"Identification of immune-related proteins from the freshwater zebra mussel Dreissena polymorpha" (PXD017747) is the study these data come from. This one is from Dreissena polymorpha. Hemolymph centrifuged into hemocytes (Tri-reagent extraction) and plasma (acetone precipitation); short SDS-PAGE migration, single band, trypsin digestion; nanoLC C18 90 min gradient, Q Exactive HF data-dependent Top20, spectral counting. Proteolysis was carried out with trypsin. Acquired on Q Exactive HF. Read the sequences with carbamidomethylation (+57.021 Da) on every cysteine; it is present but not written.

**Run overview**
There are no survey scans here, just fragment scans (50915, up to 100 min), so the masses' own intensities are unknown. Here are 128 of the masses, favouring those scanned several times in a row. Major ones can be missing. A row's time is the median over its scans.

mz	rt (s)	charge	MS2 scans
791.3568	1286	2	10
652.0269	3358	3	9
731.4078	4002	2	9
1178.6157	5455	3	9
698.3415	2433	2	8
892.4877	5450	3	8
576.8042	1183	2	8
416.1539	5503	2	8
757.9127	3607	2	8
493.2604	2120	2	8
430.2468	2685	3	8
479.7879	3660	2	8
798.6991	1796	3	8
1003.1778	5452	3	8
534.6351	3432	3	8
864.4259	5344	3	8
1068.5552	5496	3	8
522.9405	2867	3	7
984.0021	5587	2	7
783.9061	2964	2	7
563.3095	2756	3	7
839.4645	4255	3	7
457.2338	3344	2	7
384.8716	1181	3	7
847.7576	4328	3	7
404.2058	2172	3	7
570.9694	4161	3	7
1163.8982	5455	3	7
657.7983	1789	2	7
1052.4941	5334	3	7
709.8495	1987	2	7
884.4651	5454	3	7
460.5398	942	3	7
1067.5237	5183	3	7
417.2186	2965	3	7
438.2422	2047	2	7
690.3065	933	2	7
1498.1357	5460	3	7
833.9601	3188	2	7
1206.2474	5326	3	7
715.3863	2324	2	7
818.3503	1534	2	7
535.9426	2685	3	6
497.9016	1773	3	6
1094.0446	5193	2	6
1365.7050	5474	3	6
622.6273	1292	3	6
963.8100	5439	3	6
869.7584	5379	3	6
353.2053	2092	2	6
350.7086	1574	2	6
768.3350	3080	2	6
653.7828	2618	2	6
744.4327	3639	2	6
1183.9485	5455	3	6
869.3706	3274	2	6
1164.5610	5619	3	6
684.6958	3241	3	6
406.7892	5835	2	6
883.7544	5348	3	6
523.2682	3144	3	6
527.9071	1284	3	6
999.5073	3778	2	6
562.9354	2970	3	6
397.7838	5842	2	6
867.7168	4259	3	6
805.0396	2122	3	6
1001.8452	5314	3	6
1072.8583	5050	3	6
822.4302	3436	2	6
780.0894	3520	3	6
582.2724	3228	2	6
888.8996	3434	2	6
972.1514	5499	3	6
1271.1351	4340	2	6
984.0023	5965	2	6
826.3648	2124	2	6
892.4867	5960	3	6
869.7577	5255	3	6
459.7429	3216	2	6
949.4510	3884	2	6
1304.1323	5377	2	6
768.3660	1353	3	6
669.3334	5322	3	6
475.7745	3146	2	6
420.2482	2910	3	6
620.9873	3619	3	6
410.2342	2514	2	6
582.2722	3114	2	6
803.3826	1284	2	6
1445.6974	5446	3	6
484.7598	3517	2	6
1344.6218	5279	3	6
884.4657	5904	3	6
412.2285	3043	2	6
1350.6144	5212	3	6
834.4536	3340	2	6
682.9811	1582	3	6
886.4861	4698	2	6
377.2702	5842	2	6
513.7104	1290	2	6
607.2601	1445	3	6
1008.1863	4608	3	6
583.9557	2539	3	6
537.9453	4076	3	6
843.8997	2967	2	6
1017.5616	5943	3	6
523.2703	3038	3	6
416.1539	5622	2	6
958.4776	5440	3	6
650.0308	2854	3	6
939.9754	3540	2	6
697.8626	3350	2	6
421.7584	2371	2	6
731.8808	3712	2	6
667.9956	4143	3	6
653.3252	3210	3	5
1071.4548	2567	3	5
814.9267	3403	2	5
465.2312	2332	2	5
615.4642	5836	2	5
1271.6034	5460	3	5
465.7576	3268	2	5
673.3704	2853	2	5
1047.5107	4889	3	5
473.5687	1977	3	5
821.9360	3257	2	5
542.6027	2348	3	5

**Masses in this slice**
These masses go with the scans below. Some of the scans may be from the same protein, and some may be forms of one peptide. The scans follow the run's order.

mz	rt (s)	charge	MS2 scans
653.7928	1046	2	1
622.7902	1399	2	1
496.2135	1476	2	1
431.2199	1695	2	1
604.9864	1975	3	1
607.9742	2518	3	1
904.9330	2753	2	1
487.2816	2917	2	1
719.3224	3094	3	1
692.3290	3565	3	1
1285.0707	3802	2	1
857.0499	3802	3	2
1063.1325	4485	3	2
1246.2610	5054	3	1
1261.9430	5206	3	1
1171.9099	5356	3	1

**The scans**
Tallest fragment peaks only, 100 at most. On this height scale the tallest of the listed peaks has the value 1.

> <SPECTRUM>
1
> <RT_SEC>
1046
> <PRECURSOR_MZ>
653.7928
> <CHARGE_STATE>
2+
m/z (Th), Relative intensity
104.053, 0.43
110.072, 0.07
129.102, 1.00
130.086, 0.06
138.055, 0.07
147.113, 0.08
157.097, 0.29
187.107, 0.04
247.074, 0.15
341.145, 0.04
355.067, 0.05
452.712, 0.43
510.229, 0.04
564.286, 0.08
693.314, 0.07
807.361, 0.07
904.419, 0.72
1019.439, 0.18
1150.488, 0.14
Annotated peaks: y1 (147.113), y4 (564.286), y5 (693.314), y6 (807.361), y7 (904.419), y7²⁺ (452.712), y8 (1019.439), y8²⁺ (510.229), y9 (1150.488), b2 (157.097), y1-NH3 (130.086), a2 (129.102), internal MD (247.074), internal PNE (341.145), imm M (104.053)
Matches:
1. GVMDPNECKEK	99%
Protein: Sushi, von Willebrand factor type A, EGF and pentraxin domain-containing protein 1 (DPMN_082738, A0A9D3Y9T2)

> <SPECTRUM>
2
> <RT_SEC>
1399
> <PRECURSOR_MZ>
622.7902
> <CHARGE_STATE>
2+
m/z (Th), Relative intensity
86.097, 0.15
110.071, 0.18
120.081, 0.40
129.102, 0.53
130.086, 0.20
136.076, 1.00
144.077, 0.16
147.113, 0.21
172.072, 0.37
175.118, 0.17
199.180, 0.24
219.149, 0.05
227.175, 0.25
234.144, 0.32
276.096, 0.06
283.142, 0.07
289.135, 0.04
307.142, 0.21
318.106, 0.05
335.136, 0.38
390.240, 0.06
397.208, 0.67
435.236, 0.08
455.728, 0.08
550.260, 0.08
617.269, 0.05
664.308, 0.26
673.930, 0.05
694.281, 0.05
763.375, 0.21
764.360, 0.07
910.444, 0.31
Annotated peaks: y1 (147.113), y2 (307.142), y3 (435.236), y4 (550.260), y5 (664.308), y6 (763.375), y7 (910.444), y7²⁺ (455.728), b2 (172.072), b3 (335.136), y1-H2O (129.102), y1-NH3 (130.086), y2-H2O (289.135), b3-NH3 (318.106), a2 (144.077), imm F (120.081), imm Y (136.076)
Matches:
1. NGYFVNDKCK	99%
Protein: Sushi, von Willebrand factor type A, EGF and pentraxin domain-containing protein 1 (DPMN_082738, A0A9D3Y9T2)

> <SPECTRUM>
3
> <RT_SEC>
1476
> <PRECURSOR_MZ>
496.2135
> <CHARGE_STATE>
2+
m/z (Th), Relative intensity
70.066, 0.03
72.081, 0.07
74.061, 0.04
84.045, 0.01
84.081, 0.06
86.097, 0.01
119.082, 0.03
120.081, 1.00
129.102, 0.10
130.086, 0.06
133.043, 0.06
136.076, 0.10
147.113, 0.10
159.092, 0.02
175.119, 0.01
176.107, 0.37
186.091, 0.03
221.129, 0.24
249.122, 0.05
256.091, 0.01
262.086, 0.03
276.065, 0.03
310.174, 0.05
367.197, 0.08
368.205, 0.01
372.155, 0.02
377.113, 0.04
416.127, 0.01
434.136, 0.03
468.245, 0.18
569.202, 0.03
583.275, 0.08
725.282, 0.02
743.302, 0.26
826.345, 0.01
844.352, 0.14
Annotated peaks: y1 (147.113), y2 (310.174), y3 (367.197), y4 (468.245), y5 (583.275), y6 (743.302), y6²⁺ (372.155), y7 (844.352), b2 (249.122), y1-H2O (129.102), y1-NH3 (130.086), y7-H2O (826.345), a2 (221.129), internal TC (262.086), internal CD (276.065), internal TCD (377.113), internal CDTG (434.136), imm T (74.061), imm K-NH3 (84.081), imm F (120.081), imm C(cam) (133.043), imm Y (136.076)
Matches:
1. FTCDTGYK	99%
Protein: Sushi, von Willebrand factor type A, EGF and pentraxin domain-containing protein 1 (DPMN_082738, A0A9D3Y9T2)

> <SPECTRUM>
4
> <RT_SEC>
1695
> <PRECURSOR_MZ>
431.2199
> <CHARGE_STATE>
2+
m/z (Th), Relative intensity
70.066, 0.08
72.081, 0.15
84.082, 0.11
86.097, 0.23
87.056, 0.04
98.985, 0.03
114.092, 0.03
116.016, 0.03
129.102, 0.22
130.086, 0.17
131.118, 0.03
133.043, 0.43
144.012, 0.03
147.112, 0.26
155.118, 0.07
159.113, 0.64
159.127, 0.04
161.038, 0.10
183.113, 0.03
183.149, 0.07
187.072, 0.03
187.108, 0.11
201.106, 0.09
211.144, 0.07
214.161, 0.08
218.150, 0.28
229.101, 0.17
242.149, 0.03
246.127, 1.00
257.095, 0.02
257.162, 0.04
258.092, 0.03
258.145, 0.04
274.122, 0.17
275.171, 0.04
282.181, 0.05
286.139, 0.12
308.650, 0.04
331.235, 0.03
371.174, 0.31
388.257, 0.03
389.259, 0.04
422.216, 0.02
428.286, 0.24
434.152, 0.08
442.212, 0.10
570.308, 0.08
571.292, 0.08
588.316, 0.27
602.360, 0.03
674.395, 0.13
Annotated peaks: y1 (147.112), y2 (218.150), y3 (331.235), y4 (428.286), y5 (588.316), b2 (274.122), b3 (434.152), y1-H2O (129.102), y1-NH3 (130.086), y5-NH3 (571.292), a1 (133.043), a2 (246.127), prec-H2O²⁺ (422.216), internal PI-CO (183.149), internal PI (211.144), internal CP (258.092), internal PIA (282.181), internal ICP (371.174), internal CPIA (442.212), imm P (70.066), imm K-NH3 (84.082), imm L/I (86.097)
Matches:
1. CICPIAK	98%
Protein: Sushi, von Willebrand factor type A, EGF and pentraxin domain-containing protein 1 (DPMN_082738, A0A9D3Y9T2)

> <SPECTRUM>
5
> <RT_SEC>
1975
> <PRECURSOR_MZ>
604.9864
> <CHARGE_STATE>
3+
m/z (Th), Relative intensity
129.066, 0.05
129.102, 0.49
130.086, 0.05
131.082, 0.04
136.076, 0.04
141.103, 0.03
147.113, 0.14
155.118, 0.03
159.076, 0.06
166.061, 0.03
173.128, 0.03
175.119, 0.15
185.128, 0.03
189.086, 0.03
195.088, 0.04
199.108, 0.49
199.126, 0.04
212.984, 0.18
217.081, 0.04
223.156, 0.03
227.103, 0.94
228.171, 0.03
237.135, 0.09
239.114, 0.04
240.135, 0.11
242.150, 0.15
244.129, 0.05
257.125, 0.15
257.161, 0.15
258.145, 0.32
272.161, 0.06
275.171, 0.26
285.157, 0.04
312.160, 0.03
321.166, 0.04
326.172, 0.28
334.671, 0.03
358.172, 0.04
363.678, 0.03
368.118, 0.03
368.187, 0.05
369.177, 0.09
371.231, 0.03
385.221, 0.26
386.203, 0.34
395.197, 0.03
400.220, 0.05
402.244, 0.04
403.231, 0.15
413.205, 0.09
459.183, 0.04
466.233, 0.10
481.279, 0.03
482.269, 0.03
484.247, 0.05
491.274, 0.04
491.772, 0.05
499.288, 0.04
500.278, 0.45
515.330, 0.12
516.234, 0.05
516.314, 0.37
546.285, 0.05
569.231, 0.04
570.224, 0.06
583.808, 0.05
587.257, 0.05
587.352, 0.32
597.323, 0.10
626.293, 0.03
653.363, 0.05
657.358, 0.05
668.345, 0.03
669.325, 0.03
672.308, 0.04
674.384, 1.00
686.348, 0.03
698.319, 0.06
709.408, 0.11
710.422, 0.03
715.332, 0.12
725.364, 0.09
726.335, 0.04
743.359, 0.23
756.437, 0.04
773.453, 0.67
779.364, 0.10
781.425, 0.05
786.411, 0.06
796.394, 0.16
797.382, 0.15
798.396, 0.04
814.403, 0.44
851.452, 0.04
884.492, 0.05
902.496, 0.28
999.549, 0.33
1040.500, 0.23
Annotated peaks: y1 (147.113), y2 (275.171), y3 (403.231), y4 (516.314), y5 (587.352), y6 (674.384), y7 (773.453), y8 (902.496), y9 (999.549), y9²⁺ (500.278), b2 (228.171), b7 (686.348), b9 (814.403), b11 (1040.500), y1-H2O (129.102), y1-NH3 (130.086), y2-H2O (257.161), y2-NH3 (258.145), y3-H2O (385.221), y3-NH3 (386.203), y4-NH3 (499.288), y6-NH3 (657.358), y8-H2O (884.492), y9-H2O²⁺ (491.274), b3-NH3 (326.172), b7-NH3 (669.325), b7-H2O²⁺ (334.671), b8-H2O (725.364), b8-NH3²⁺ (363.678), b9-H2O (796.394), b9-NH3 (797.382), a9 (786.411), internal GA (129.066), internal TG-CO (131.082), internal TG (159.076), internal AL (185.128), internal PE-CO (199.108), internal PE (227.103), internal LQ (242.150), internal KD (244.129), internal QQ (257.125), internal SAL (272.161), internal KDN (358.172), internal VSAL (371.231), internal SALQ (400.220), internal PEVS (413.205), internal PEVSAL (597.323), y9-H2O²⁺ M+1 (491.772)
Matches:
1. VKDNTGAGAPEVSALQQK	98%
Protein: Sushi, von Willebrand factor type A, EGF and pentraxin domain-containing protein 1 (DPMN_082738, A0A9D3Y9T2)

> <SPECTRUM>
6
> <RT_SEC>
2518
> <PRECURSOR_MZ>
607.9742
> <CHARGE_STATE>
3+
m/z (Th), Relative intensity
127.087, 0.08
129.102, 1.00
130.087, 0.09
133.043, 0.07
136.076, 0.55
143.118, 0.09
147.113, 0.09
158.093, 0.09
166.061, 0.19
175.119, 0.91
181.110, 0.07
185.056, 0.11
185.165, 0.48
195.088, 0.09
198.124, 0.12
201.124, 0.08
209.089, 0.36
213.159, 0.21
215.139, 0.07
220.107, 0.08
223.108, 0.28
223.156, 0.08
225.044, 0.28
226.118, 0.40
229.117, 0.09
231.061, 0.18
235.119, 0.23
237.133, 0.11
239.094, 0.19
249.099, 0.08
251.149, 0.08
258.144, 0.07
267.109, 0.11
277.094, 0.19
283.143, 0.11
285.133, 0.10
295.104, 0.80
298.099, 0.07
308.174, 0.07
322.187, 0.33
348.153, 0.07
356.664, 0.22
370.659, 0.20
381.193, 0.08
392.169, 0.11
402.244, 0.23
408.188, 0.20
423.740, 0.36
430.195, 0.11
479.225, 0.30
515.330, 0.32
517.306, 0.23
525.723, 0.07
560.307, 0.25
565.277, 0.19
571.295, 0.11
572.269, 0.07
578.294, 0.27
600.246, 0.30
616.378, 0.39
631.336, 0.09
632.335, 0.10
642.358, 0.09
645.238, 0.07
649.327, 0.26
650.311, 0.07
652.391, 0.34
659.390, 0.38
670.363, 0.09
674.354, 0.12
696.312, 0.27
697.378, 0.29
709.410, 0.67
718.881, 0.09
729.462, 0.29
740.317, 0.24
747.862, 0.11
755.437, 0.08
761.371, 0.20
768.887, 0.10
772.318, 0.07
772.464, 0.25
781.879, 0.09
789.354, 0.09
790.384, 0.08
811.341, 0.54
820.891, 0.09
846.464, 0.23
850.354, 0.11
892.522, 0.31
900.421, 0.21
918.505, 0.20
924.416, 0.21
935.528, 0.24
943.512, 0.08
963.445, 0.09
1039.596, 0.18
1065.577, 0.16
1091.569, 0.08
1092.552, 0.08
Annotated peaks: y1 (175.119), y4 (560.307), y5 (659.390), y6 (772.464), y7 (935.528), y12²⁺ (790.384), b6 (740.317), b6²⁺ (370.659), b8²⁺ (525.723), y1-NH3 (158.093), y5-NH3 (642.358), y6-NH3 (755.437), y7-NH3 (918.505), y8-NH3 (1065.577), y12-NH3²⁺ (781.879), b2-NH3 (226.118), imm C(cam) (133.043), imm Y (136.076)
Matches:
1. NKAECHFYIVVK(+43.01)DR	85%
Protein: Sushi, von Willebrand factor type A, EGF and pentraxin domain-containing protein 1 (DPMN_082738, A0A9D3Y9T2)

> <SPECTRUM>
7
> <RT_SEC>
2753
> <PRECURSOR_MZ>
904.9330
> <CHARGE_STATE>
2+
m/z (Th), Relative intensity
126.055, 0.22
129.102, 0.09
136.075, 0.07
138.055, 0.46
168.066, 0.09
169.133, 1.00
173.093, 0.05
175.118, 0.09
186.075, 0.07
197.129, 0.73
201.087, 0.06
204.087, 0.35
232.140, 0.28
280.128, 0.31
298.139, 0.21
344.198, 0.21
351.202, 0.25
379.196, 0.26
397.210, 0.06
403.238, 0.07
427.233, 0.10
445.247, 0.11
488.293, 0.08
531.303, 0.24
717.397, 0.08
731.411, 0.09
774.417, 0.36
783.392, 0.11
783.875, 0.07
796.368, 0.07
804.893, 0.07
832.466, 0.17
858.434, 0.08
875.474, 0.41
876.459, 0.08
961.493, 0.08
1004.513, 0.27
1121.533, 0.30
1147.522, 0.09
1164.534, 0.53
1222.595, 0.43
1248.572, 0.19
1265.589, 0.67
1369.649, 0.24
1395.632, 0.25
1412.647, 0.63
Annotated peaks: y1 (175.118), y2 (232.140), y3 (403.238), y4 (531.303), y6 (717.397), y7 (774.417), y8 (875.474), y9 (1004.513), y10 (1164.534), y11 (1265.589), y12 (1412.647), y14²⁺ (804.893), b2 (201.087), b3 (298.139), b4 (397.210), y8-NH3 (858.434), y10-NH3 (1147.522), y11-NH3 (1248.572), y12-NH3 (1395.632), y14-NH3²⁺ (796.368), b3-H2O (280.128), b4-H2O (379.196), a2 (173.093), internal PV-CO (169.133), internal PV (197.129), internal PVF (344.198), internal PVFT (445.247)
Matches:
1. EAPVFTCETGSVQK(+43.01)GR	90%
Protein: Sushi, von Willebrand factor type A, EGF and pentraxin domain-containing protein 1 (DPMN_082738, A0A9D3Y9T2)

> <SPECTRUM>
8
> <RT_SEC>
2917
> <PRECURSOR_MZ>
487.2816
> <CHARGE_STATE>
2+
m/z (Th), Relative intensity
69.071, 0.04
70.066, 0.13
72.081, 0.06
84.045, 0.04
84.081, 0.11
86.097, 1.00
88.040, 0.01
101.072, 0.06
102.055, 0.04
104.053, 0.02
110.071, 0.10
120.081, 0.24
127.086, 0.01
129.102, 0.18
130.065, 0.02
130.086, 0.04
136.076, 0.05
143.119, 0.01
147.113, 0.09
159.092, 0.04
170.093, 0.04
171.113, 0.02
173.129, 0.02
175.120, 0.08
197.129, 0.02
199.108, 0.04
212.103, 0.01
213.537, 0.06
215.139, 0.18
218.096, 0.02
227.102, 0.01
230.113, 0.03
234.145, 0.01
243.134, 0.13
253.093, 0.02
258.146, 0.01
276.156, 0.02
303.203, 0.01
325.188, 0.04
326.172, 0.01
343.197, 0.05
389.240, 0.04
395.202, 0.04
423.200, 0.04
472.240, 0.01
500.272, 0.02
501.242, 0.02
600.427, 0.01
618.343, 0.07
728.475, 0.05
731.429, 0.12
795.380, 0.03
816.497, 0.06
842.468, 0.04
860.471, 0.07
Annotated peaks: y1 (147.113), y2 (276.156), y3 (389.240), y5 (618.343), y6 (731.429), y7 (860.471), b2 (243.134), y1-H2O (129.102), y1-NH3 (130.086), y2-H2O (258.146), y4-NH3 (500.272), y7-H2O (842.468), a2 (215.139), internal TQ-H2O (212.103), internal TQ (230.113), internal LTQ-H2O (325.188), internal LTQ (343.197), internal ELTQ (472.240), imm E-H2O (84.045), imm K-NH3 (84.081), imm L/I (86.097), imm Q (101.072), imm E (102.055)
Matches:
1. IELTQLEK	99%
Protein: Sushi, von Willebrand factor type A, EGF and pentraxin domain-containing protein 1 (DPMN_082738, A0A9D3Y9T2)

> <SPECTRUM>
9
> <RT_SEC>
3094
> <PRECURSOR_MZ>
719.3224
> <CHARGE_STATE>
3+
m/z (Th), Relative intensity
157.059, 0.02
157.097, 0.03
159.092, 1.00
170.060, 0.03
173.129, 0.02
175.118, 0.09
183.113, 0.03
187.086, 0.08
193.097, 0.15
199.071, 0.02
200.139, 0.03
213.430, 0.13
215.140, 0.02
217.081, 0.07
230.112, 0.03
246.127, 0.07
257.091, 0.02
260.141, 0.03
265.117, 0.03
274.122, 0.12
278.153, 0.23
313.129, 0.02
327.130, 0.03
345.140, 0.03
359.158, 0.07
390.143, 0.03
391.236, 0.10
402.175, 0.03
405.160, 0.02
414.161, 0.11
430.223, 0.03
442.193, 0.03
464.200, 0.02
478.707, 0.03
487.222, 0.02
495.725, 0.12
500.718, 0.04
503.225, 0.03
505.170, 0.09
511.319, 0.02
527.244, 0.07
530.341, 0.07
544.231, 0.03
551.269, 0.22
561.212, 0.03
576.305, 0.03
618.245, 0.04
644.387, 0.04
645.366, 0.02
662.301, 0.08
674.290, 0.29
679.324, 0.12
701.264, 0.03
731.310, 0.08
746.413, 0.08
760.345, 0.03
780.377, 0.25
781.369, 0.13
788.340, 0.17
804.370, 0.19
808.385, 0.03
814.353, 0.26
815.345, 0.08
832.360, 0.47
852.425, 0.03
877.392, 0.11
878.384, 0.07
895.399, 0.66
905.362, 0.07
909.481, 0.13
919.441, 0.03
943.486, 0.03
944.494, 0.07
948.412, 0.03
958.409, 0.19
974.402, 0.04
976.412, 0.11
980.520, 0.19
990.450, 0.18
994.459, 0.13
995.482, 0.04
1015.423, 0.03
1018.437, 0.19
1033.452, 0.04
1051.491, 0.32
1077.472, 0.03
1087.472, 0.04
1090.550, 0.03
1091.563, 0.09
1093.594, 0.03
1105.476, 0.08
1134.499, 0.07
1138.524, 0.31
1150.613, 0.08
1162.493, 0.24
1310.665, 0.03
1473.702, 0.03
Annotated peaks: y2 (278.153), y3 (391.236), y4 (551.269), y5 (679.324), y6 (780.377), y7 (895.399), y8 (994.459), y9 (1051.491), y10 (1138.524), b2 (274.122), b3 (430.223), b5 (674.290), b6 (731.310), b7 (832.360), b8 (1018.437), b9 (1105.476), b10 (1162.493), y2-H2O (260.141), y5-NH3 (662.301), y7-H2O (877.392), y7-NH3 (878.384), b7-H2O (814.353), b7-NH3 (815.345), b8-H2O²⁺ (500.718), b9-H2O (1087.472), b9-H2O²⁺ (544.231), a2 (246.127), a7 (804.370), a8 (990.450), a9 (1077.472), a10 (1134.499), internal GV (157.097), internal DT-H2O (199.071), internal DT (217.081), internal TQ (230.112), internal DTQ-H2O (327.130), internal DTQ (345.140), internal SGVD (359.158), internal TQC (390.143), internal CIM (405.160), internal TQCI (503.225), internal DTQC (505.170), imm W (159.092)
Matches:
1. ICREDGTWSGVDTQCIMK	99%
Protein: Sushi, von Willebrand factor type A, EGF and pentraxin domain-containing protein 1 (DPMN_082738, A0A9D3Y9T2)

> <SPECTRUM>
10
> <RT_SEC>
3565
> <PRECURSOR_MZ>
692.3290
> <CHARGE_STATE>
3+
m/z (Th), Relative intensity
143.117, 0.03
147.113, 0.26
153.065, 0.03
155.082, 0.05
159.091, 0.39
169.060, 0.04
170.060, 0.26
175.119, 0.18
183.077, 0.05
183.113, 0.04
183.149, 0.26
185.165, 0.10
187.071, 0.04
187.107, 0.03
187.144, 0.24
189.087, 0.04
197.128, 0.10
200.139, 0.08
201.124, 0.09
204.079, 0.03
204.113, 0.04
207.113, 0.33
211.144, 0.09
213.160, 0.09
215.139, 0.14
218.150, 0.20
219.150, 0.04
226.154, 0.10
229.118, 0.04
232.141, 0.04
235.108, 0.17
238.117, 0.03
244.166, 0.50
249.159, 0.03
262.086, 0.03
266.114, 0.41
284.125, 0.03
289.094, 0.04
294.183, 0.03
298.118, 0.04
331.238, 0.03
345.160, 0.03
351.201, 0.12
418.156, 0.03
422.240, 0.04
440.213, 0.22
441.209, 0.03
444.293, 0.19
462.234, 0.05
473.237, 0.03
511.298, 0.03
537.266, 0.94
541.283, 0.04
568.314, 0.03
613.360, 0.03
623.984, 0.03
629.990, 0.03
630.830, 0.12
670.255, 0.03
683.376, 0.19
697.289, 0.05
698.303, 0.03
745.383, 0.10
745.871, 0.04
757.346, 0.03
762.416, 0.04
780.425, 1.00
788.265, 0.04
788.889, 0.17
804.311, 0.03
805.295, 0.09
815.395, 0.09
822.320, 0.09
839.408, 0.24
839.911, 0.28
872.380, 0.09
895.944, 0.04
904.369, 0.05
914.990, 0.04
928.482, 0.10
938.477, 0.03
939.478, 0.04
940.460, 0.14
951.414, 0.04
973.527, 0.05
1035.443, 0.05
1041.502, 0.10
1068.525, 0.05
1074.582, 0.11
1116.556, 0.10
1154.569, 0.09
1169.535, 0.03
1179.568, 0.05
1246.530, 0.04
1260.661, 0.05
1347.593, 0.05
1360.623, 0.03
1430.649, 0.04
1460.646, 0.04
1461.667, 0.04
Annotated peaks: y1 (147.113), y2 (244.166), y4 (473.237), y6 (683.376), y7 (780.425), y8 (940.460), y9 (1041.502), b2 (235.108), b8 (822.320), y2-H2O (226.154), y5-H2O (568.314), y7-H2O (762.416), b8-H2O (804.311), b8-NH3 (805.295), b9-NH3 (904.369), a2 (207.113), internal GCA (289.094), internal PPLN (422.240), internal PLND (440.213), internal PPLND (537.266)
Matches:
1. SFANNGCAVLTCPPLNDPK	99%
Protein: Sushi, von Willebrand factor type A, EGF and pentraxin domain-containing protein 1 (DPMN_082738, A0A9D3Y9T2)

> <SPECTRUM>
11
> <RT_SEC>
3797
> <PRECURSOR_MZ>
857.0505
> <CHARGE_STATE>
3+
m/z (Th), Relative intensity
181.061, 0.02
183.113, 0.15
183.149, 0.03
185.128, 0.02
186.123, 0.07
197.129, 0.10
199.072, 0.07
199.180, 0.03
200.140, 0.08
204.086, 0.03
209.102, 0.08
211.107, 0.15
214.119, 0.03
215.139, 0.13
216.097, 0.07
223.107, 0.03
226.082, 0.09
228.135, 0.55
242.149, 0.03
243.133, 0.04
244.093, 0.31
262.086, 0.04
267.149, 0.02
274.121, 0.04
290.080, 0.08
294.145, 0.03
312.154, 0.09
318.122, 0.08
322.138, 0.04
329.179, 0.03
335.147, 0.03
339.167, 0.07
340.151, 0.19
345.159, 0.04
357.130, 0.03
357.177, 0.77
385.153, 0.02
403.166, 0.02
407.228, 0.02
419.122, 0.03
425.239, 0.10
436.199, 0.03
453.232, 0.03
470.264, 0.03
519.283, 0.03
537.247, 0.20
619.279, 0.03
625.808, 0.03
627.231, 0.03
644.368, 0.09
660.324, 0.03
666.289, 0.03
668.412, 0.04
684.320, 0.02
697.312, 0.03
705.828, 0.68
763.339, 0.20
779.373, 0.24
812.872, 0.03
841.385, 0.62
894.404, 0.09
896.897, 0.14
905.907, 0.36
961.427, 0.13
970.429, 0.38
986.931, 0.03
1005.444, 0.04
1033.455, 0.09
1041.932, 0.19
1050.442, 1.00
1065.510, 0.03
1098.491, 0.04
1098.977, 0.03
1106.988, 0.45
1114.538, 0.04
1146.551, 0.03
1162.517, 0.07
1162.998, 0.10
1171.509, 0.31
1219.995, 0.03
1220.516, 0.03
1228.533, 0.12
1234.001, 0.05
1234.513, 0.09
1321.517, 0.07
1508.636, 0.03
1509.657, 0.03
Annotated peaks: y2 (335.147), y3 (436.199), y4 (537.247), y5 (666.289), y6 (779.373), y7 (894.404), y10²⁺ (625.808), y11²⁺ (705.828), y12²⁺ (763.339), y13²⁺ (812.872), y14²⁺ (841.385), y15²⁺ (905.907), y16²⁺ (970.429), y17²⁺ (1050.442), y18²⁺ (1106.988), y19²⁺ (1171.509), y20²⁺ (1228.533), b2 (228.135), b3 (357.177), b4 (470.264), y2-NH3 (318.122), y9-NH3 (1146.551), y11-NH3²⁺ (697.312), y12-NH3 (1508.636), y15-H2O²⁺ (896.897), y16-H2O²⁺ (961.427), y17-NH3²⁺ (1041.932), y19-NH3²⁺ (1162.998), b2-NH3 (211.107), b3-H2O (339.167), b3-NH3 (340.151), b4-NH3 (453.232), a2 (200.140), a3 (329.179), internal EL-CO (215.139), internal NE-CO (216.097), internal NE-H2O (226.082), internal EL (243.133), internal NE (244.093), internal TC (262.086), internal LC (274.121), internal CE (290.080), internal ELC-H2O (385.153), internal ELC (403.166), internal CEE (419.122)
Matches:
1. INELCEEGVDCSIRDLETTCR	99%
Protein: Sushi, von Willebrand factor type A, EGF and pentraxin domain-containing protein 1 (DPMN_082738, A0A9D3Y9T2)

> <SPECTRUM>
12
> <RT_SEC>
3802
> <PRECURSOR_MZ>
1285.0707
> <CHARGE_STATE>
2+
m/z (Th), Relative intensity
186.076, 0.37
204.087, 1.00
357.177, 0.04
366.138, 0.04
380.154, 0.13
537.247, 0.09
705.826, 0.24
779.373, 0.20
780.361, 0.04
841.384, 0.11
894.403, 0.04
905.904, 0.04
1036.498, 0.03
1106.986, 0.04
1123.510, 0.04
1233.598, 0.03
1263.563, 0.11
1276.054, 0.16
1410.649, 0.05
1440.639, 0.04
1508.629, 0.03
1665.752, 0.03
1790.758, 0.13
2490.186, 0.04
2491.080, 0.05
The same neutral mass as scan 11, in a different charge state and at about the same time. Recurring here: that scan's b3, y4, y6, y7, y11²⁺, y14²⁺, y15²⁺ and y18²⁺.
Annotated peaks: y4 (537.247), y6 (779.373), y7 (894.403), y11 (1410.649), y11²⁺ (705.826), y14²⁺ (841.384), y15²⁺ (905.904), y18²⁺ (1106.986), b3 (357.177), b15 (1790.758), y10-NH3 (1233.598), prec-H2O²⁺ (1276.054)
Matches:
1. INELCEEGVDCSIRDLETTCR	90%
Protein: Sushi, von Willebrand factor type A, EGF and pentraxin domain-containing protein 1 (DPMN_082738, A0A9D3Y9T2)

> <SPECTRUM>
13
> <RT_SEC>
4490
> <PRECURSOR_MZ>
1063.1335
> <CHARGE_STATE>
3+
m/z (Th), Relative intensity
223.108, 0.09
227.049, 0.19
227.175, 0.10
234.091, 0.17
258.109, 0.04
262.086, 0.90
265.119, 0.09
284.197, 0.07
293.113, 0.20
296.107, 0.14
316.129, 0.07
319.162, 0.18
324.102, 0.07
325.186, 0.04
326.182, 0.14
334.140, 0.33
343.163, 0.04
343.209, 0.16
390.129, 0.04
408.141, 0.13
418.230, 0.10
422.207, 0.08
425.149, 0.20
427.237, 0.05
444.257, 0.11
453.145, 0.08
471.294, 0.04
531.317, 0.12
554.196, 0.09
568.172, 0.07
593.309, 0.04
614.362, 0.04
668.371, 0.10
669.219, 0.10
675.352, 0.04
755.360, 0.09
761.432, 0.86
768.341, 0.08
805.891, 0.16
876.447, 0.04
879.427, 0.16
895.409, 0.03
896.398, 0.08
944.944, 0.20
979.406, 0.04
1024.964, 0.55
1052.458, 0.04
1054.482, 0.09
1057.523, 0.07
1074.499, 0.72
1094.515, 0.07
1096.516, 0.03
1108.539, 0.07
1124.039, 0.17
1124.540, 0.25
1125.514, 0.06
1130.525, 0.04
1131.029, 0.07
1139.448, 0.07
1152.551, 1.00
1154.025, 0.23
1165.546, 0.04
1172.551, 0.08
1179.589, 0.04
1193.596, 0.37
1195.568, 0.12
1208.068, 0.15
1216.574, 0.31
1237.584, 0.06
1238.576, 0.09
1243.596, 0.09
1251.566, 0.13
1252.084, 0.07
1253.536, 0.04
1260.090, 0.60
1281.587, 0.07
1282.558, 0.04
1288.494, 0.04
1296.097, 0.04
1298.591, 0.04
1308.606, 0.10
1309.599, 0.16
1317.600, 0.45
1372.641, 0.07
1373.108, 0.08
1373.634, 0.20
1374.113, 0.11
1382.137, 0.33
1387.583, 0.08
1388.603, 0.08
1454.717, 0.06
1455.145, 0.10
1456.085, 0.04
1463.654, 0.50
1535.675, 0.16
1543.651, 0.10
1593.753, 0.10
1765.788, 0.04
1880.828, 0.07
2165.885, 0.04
Annotated peaks: y3 (343.209), y4 (444.257), y6 (614.362), y7 (761.432), y8 (876.447), y11 (1193.596), y12²⁺ (675.352), y13²⁺ (755.360), y14²⁺ (805.891), y15²⁺ (879.427), y16²⁺ (944.944), y17²⁺ (1024.964), y18²⁺ (1074.499), y19²⁺ (1124.039), y20²⁺ (1152.551), y21²⁺ (1216.574), y22²⁺ (1260.090), y23²⁺ (1317.600), y24²⁺ (1382.137), y25²⁺ (1463.654), y26²⁺ (1543.651), b2 (262.086), b3 (425.149), b4 (554.196), b5 (669.219), y3-NH3 (326.182), y4-NH3 (427.237), y14-NH3 (1593.753), y21-NH3²⁺ (1208.068), y22-NH3²⁺ (1251.566), y23-H2O²⁺ (1308.606), y24-H2O²⁺ (1373.108), y25-NH3²⁺ (1455.145), a2 (234.091), internal YE-CO (265.119), internal YE (293.113), internal CY-CO (296.107), internal CY (324.102), internal DFA (334.140), internal YED-H2O (390.129), internal YED (408.141), internal CYE (453.145), internal CYED (568.172), y19²⁺ M+1 (1124.540)
Matches:
1. TCYEDSQGVVCMFTCRPGYDFAVTPAR	99%
Protein: Sushi, von Willebrand factor type A, EGF and pentraxin domain-containing protein 1 (DPMN_082738, A0A9D3Y9T2)

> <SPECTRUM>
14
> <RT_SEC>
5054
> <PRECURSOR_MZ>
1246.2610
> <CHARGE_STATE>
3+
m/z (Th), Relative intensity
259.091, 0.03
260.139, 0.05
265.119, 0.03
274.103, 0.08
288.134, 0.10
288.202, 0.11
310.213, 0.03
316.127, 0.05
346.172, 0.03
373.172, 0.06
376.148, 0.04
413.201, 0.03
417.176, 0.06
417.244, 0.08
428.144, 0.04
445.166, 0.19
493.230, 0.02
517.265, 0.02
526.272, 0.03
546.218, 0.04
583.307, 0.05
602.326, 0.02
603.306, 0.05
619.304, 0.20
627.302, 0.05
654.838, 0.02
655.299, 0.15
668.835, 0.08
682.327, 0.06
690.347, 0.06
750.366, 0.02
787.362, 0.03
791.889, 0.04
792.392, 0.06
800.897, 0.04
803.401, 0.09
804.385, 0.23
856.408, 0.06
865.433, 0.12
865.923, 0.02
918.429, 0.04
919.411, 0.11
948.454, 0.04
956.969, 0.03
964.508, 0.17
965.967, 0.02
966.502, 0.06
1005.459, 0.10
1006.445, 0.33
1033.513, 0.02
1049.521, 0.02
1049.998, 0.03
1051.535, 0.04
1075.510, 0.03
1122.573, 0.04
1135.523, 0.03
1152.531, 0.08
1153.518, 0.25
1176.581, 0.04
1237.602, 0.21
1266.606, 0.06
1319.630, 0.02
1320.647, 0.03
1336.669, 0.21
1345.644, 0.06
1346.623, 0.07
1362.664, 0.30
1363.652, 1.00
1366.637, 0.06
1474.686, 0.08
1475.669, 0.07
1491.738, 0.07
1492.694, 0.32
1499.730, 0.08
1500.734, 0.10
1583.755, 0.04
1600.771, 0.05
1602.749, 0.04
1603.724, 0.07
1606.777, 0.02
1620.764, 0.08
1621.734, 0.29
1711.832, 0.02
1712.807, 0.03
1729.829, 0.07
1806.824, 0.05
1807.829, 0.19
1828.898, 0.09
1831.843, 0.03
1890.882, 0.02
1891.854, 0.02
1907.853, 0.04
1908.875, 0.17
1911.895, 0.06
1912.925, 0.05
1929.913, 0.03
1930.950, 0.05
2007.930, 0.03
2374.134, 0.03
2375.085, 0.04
Annotated peaks: y2 (288.202), y3 (417.244), y5 (603.306), y6 (690.347), y7 (804.385), y8 (919.411), y9 (1006.445), y10 (1153.518), y11 (1266.606), y12 (1363.652), y12²⁺ (682.327), y13 (1492.694), y14 (1621.734), y15 (1807.829), y16 (1908.875), y17 (2007.930), b3 (445.166), b5 (655.299), b7 (865.433), b8 (964.508), b9 (1051.535), b9²⁺ (526.272), b10 (1122.573), b11 (1237.602), b11²⁺ (619.304), b12 (1336.669), b12²⁺ (668.835), b13 (1499.730), b13²⁺ (750.366), b14 (1600.771), b14²⁺ (800.897), b15 (1729.829), b16 (1828.898), b17 (1929.913), b20 (2374.134), y7-NH3 (787.362), y10-H2O (1135.523), y12-H2O (1345.644), y12-NH3 (1346.623), y13-H2O (1474.686), y13-NH3 (1475.669), y14-H2O (1603.724), y16-H2O (1890.882), y16-NH3 (1891.854), b9-H2O (1033.513), b9-H2O²⁺ (517.265), b14-H2O²⁺ (791.889), b15-H2O (1711.832), b15-H2O²⁺ (856.408), b17-H2O (1911.895), b18-H2O²⁺ (1049.521), a3 (417.176), a5 (627.302), internal EE (259.091), internal TW-CO (260.139), internal YT (265.119), internal SAD (274.103), internal TW (288.134), internal PIV (310.213), internal WE (316.127), internal VSAD (373.172), internal VYTE (493.230), internal TWEE (546.218), internal PIVSAD (583.307), b14-H2O²⁺ M+1 (792.392), b13 M+1 (1500.734)
Matches:
1. CFHPLPIVSADVYTEVTWEEPLFSDNSGEELR	99%
Protein: Sushi, von Willebrand factor type A, EGF and pentraxin domain-containing protein 1 (DPMN_082738, A0A9D3Y9T2)

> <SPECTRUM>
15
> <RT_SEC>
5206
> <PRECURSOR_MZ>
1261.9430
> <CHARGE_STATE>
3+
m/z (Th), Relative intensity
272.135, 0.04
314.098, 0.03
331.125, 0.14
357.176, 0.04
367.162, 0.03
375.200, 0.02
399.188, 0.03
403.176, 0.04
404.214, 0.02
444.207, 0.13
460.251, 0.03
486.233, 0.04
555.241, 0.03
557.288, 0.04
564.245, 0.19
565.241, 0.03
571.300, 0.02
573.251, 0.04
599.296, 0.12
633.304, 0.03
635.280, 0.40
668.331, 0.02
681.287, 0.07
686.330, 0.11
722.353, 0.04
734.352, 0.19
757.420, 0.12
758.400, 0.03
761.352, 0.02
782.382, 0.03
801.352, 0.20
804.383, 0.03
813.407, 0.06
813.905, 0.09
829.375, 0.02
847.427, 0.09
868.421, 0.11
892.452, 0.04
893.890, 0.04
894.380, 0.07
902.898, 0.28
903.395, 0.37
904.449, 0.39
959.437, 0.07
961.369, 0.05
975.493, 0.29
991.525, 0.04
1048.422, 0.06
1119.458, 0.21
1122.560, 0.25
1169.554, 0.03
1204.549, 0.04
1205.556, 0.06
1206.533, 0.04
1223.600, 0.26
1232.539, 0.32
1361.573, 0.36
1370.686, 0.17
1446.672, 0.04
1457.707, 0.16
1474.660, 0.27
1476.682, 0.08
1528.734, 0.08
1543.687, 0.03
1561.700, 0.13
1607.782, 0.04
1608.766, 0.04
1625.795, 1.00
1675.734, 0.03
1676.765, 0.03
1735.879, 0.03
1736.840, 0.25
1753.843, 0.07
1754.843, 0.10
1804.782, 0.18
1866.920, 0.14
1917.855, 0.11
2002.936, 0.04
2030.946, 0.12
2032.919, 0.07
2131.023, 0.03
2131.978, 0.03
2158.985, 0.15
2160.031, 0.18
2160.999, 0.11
Annotated peaks: y3 (404.214), y4 (564.245), y5 (635.280), y6 (734.352), y7 (847.427), y8 (904.449), y9 (975.493), y10 (1122.560), y11 (1223.600), y12 (1370.686), y13 (1457.707), y14 (1528.734), y15 (1625.795), y15²⁺ (813.407), y16 (1753.843), y17 (1866.920), b2 (272.135), b3 (403.176), b5 (599.296), b6 (686.330), b7 (801.352), b8 (961.369), b9 (1048.422), b10 (1119.458), b11 (1232.539), b12 (1361.573), b12²⁺ (681.287), b13 (1474.660), b14 (1561.700), b15 (1675.734), b16 (1804.782), b16²⁺ (902.898), b17 (1917.855), b17²⁺ (959.437), b18 (2030.946), b19 (2158.985), b32²⁺ (1754.843), y15-H2O (1607.782), y15-NH3 (1608.766), y15-H2O²⁺ (804.383), y16-H2O (1735.879), y16-NH3 (1736.840), y16-H2O²⁺ (868.421), b6-H2O (668.331), b14-H2O (1543.687), b15-H2O²⁺ (829.375), b16-H2O²⁺ (893.890), b16-NH3²⁺ (894.380), a5 (571.300), a11 (1204.549), a13 (1446.672), a19 (2131.023), internal SNE (331.125), internal NEI (357.176), internal PVSD (399.188), internal ELSN (444.207), y15²⁺ M+1 (813.905), b16²⁺ M+1 (903.395)
Matches:
1. DRMPVSDCSALELSNEIIQPASFTFAGLVACQEK	99%
Protein: Sushi, von Willebrand factor type A, EGF and pentraxin domain-containing protein 1 (DPMN_082738, A0A9D3Y9T2)

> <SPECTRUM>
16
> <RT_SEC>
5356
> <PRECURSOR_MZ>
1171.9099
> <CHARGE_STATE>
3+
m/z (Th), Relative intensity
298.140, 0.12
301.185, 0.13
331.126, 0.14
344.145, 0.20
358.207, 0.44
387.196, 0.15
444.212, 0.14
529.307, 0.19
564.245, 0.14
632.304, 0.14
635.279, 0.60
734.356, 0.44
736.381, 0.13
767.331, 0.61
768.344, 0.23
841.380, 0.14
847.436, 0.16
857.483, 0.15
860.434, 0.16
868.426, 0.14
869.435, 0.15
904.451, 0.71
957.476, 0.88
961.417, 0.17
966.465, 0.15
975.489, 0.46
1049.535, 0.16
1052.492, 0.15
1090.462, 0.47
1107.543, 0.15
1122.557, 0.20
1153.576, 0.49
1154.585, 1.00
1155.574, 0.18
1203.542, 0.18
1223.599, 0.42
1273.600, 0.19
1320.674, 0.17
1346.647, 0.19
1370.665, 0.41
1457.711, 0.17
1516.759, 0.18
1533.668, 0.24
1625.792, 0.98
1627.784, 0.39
Annotated peaks: y4 (564.245), y5 (635.279), y6 (734.356), y7 (847.436), y8 (904.451), y9 (975.489), y10 (1122.557), y11 (1223.599), y12 (1370.665), y13 (1457.711), y15 (1625.792), y21²⁺ (1155.574), b9 (961.417), b10 (1090.462), b11 (1203.542), b14 (1533.668), y8-NH3²⁺ (444.212), y9-H2O (957.476), y16-H2O²⁺ (868.426), internal SNE (331.126)
Matches:
1. MPVSDCSALELSNEIIQPASFTFAGLVACQEK isolated at M+1	90%
Protein: Sushi, von Willebrand factor type A, EGF and pentraxin domain-containing protein 1 (DPMN_082738, A0A9D3Y9T2)

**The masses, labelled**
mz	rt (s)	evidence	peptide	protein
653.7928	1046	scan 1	GVMDPNECKEK	Sushi, von Willebrand factor type A, EGF and pentraxin domain-containing protein 1 (A0A9D3Y9T2)
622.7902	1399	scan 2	NGYFVNDKCK	Sushi, von Willebrand factor type A, EGF and pentraxin domain-containing protein 1 (A0A9D3Y9T2)
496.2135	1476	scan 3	FTCDTGYK	Sushi, von Willebrand factor type A, EGF and pentraxin domain-containing protein 1 (A0A9D3Y9T2)
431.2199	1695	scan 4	CICPIAK	Sushi, von Willebrand factor type A, EGF and pentraxin domain-containing protein 1 (A0A9D3Y9T2)
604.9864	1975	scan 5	VKDNTGAGAPEVSALQQK	Sushi, von Willebrand factor type A, EGF and pentraxin domain-containing protein 1 (A0A9D3Y9T2)
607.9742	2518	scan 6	NKAECHFYIVVK(+43.01)DR	Sushi, von Willebrand factor type A, EGF and pentraxin domain-containing protein 1 (A0A9D3Y9T2)
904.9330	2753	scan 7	EAPVFTCETGSVQK(+43.01)GR	Sushi, von Willebrand factor type A, EGF and pentraxin domain-containing protein 1 (A0A9D3Y9T2)
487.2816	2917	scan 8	IELTQLEK	Sushi, von Willebrand factor type A, EGF and pentraxin domain-containing protein 1 (A0A9D3Y9T2)
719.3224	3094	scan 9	ICREDGTWSGVDTQCIMK	Sushi, von Willebrand factor type A, EGF and pentraxin domain-containing protein 1 (A0A9D3Y9T2)
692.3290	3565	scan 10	SFANNGCAVLTCPPLNDPK	Sushi, von Willebrand factor type A, EGF and pentraxin domain-containing protein 1 (A0A9D3Y9T2)
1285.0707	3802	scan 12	INELCEEGVDCSIRDLETTCR	Sushi, von Willebrand factor type A, EGF and pentraxin domain-containing protein 1 (A0A9D3Y9T2)
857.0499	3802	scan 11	INELCEEGVDCSIRDLETTCR	Sushi, von Willebrand factor type A, EGF and pentraxin domain-containing protein 1 (A0A9D3Y9T2)
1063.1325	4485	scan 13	TCYEDSQGVVCMFTCRPGYDFAVTPAR	Sushi, von Willebrand factor type A, EGF and pentraxin domain-containing protein 1 (A0A9D3Y9T2)
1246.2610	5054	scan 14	CFHPLPIVSADVYTEVTWEEPLFSDNSGEELR	Sushi, von Willebrand factor type A, EGF and pentraxin domain-containing protein 1 (A0A9D3Y9T2)
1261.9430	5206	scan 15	DRMPVSDCSALELSNEIIQPASFTFAGLVACQEK	Sushi, von Willebrand factor type A, EGF and pentraxin domain-containing protein 1 (A0A9D3Y9T2)
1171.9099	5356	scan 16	MPVSDCSALELSNEIIQPASFTFAGLVACQEK isolated at M+1	Sushi, von Willebrand factor type A, EGF and pentraxin domain-containing protein 1 (A0A9D3Y9T2)

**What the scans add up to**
- Scans 1, 2, 3, 4, 5, 6, 7, 8, 9, 10, 11, 12, 13, 14, 15 and 16: 15 peptides of Sushi, von Willebrand factor type A, EGF and pentraxin domain-containing protein 1 (DPMN_082738, A0A9D3Y9T2). These scans cover residues 368-396, 420-437, 465-472, 632-645, 653-684, 738-764, 778-819, 829-849, 902-919, 958-973, 1075-1085 and 1377-1383 of its 3661 residues.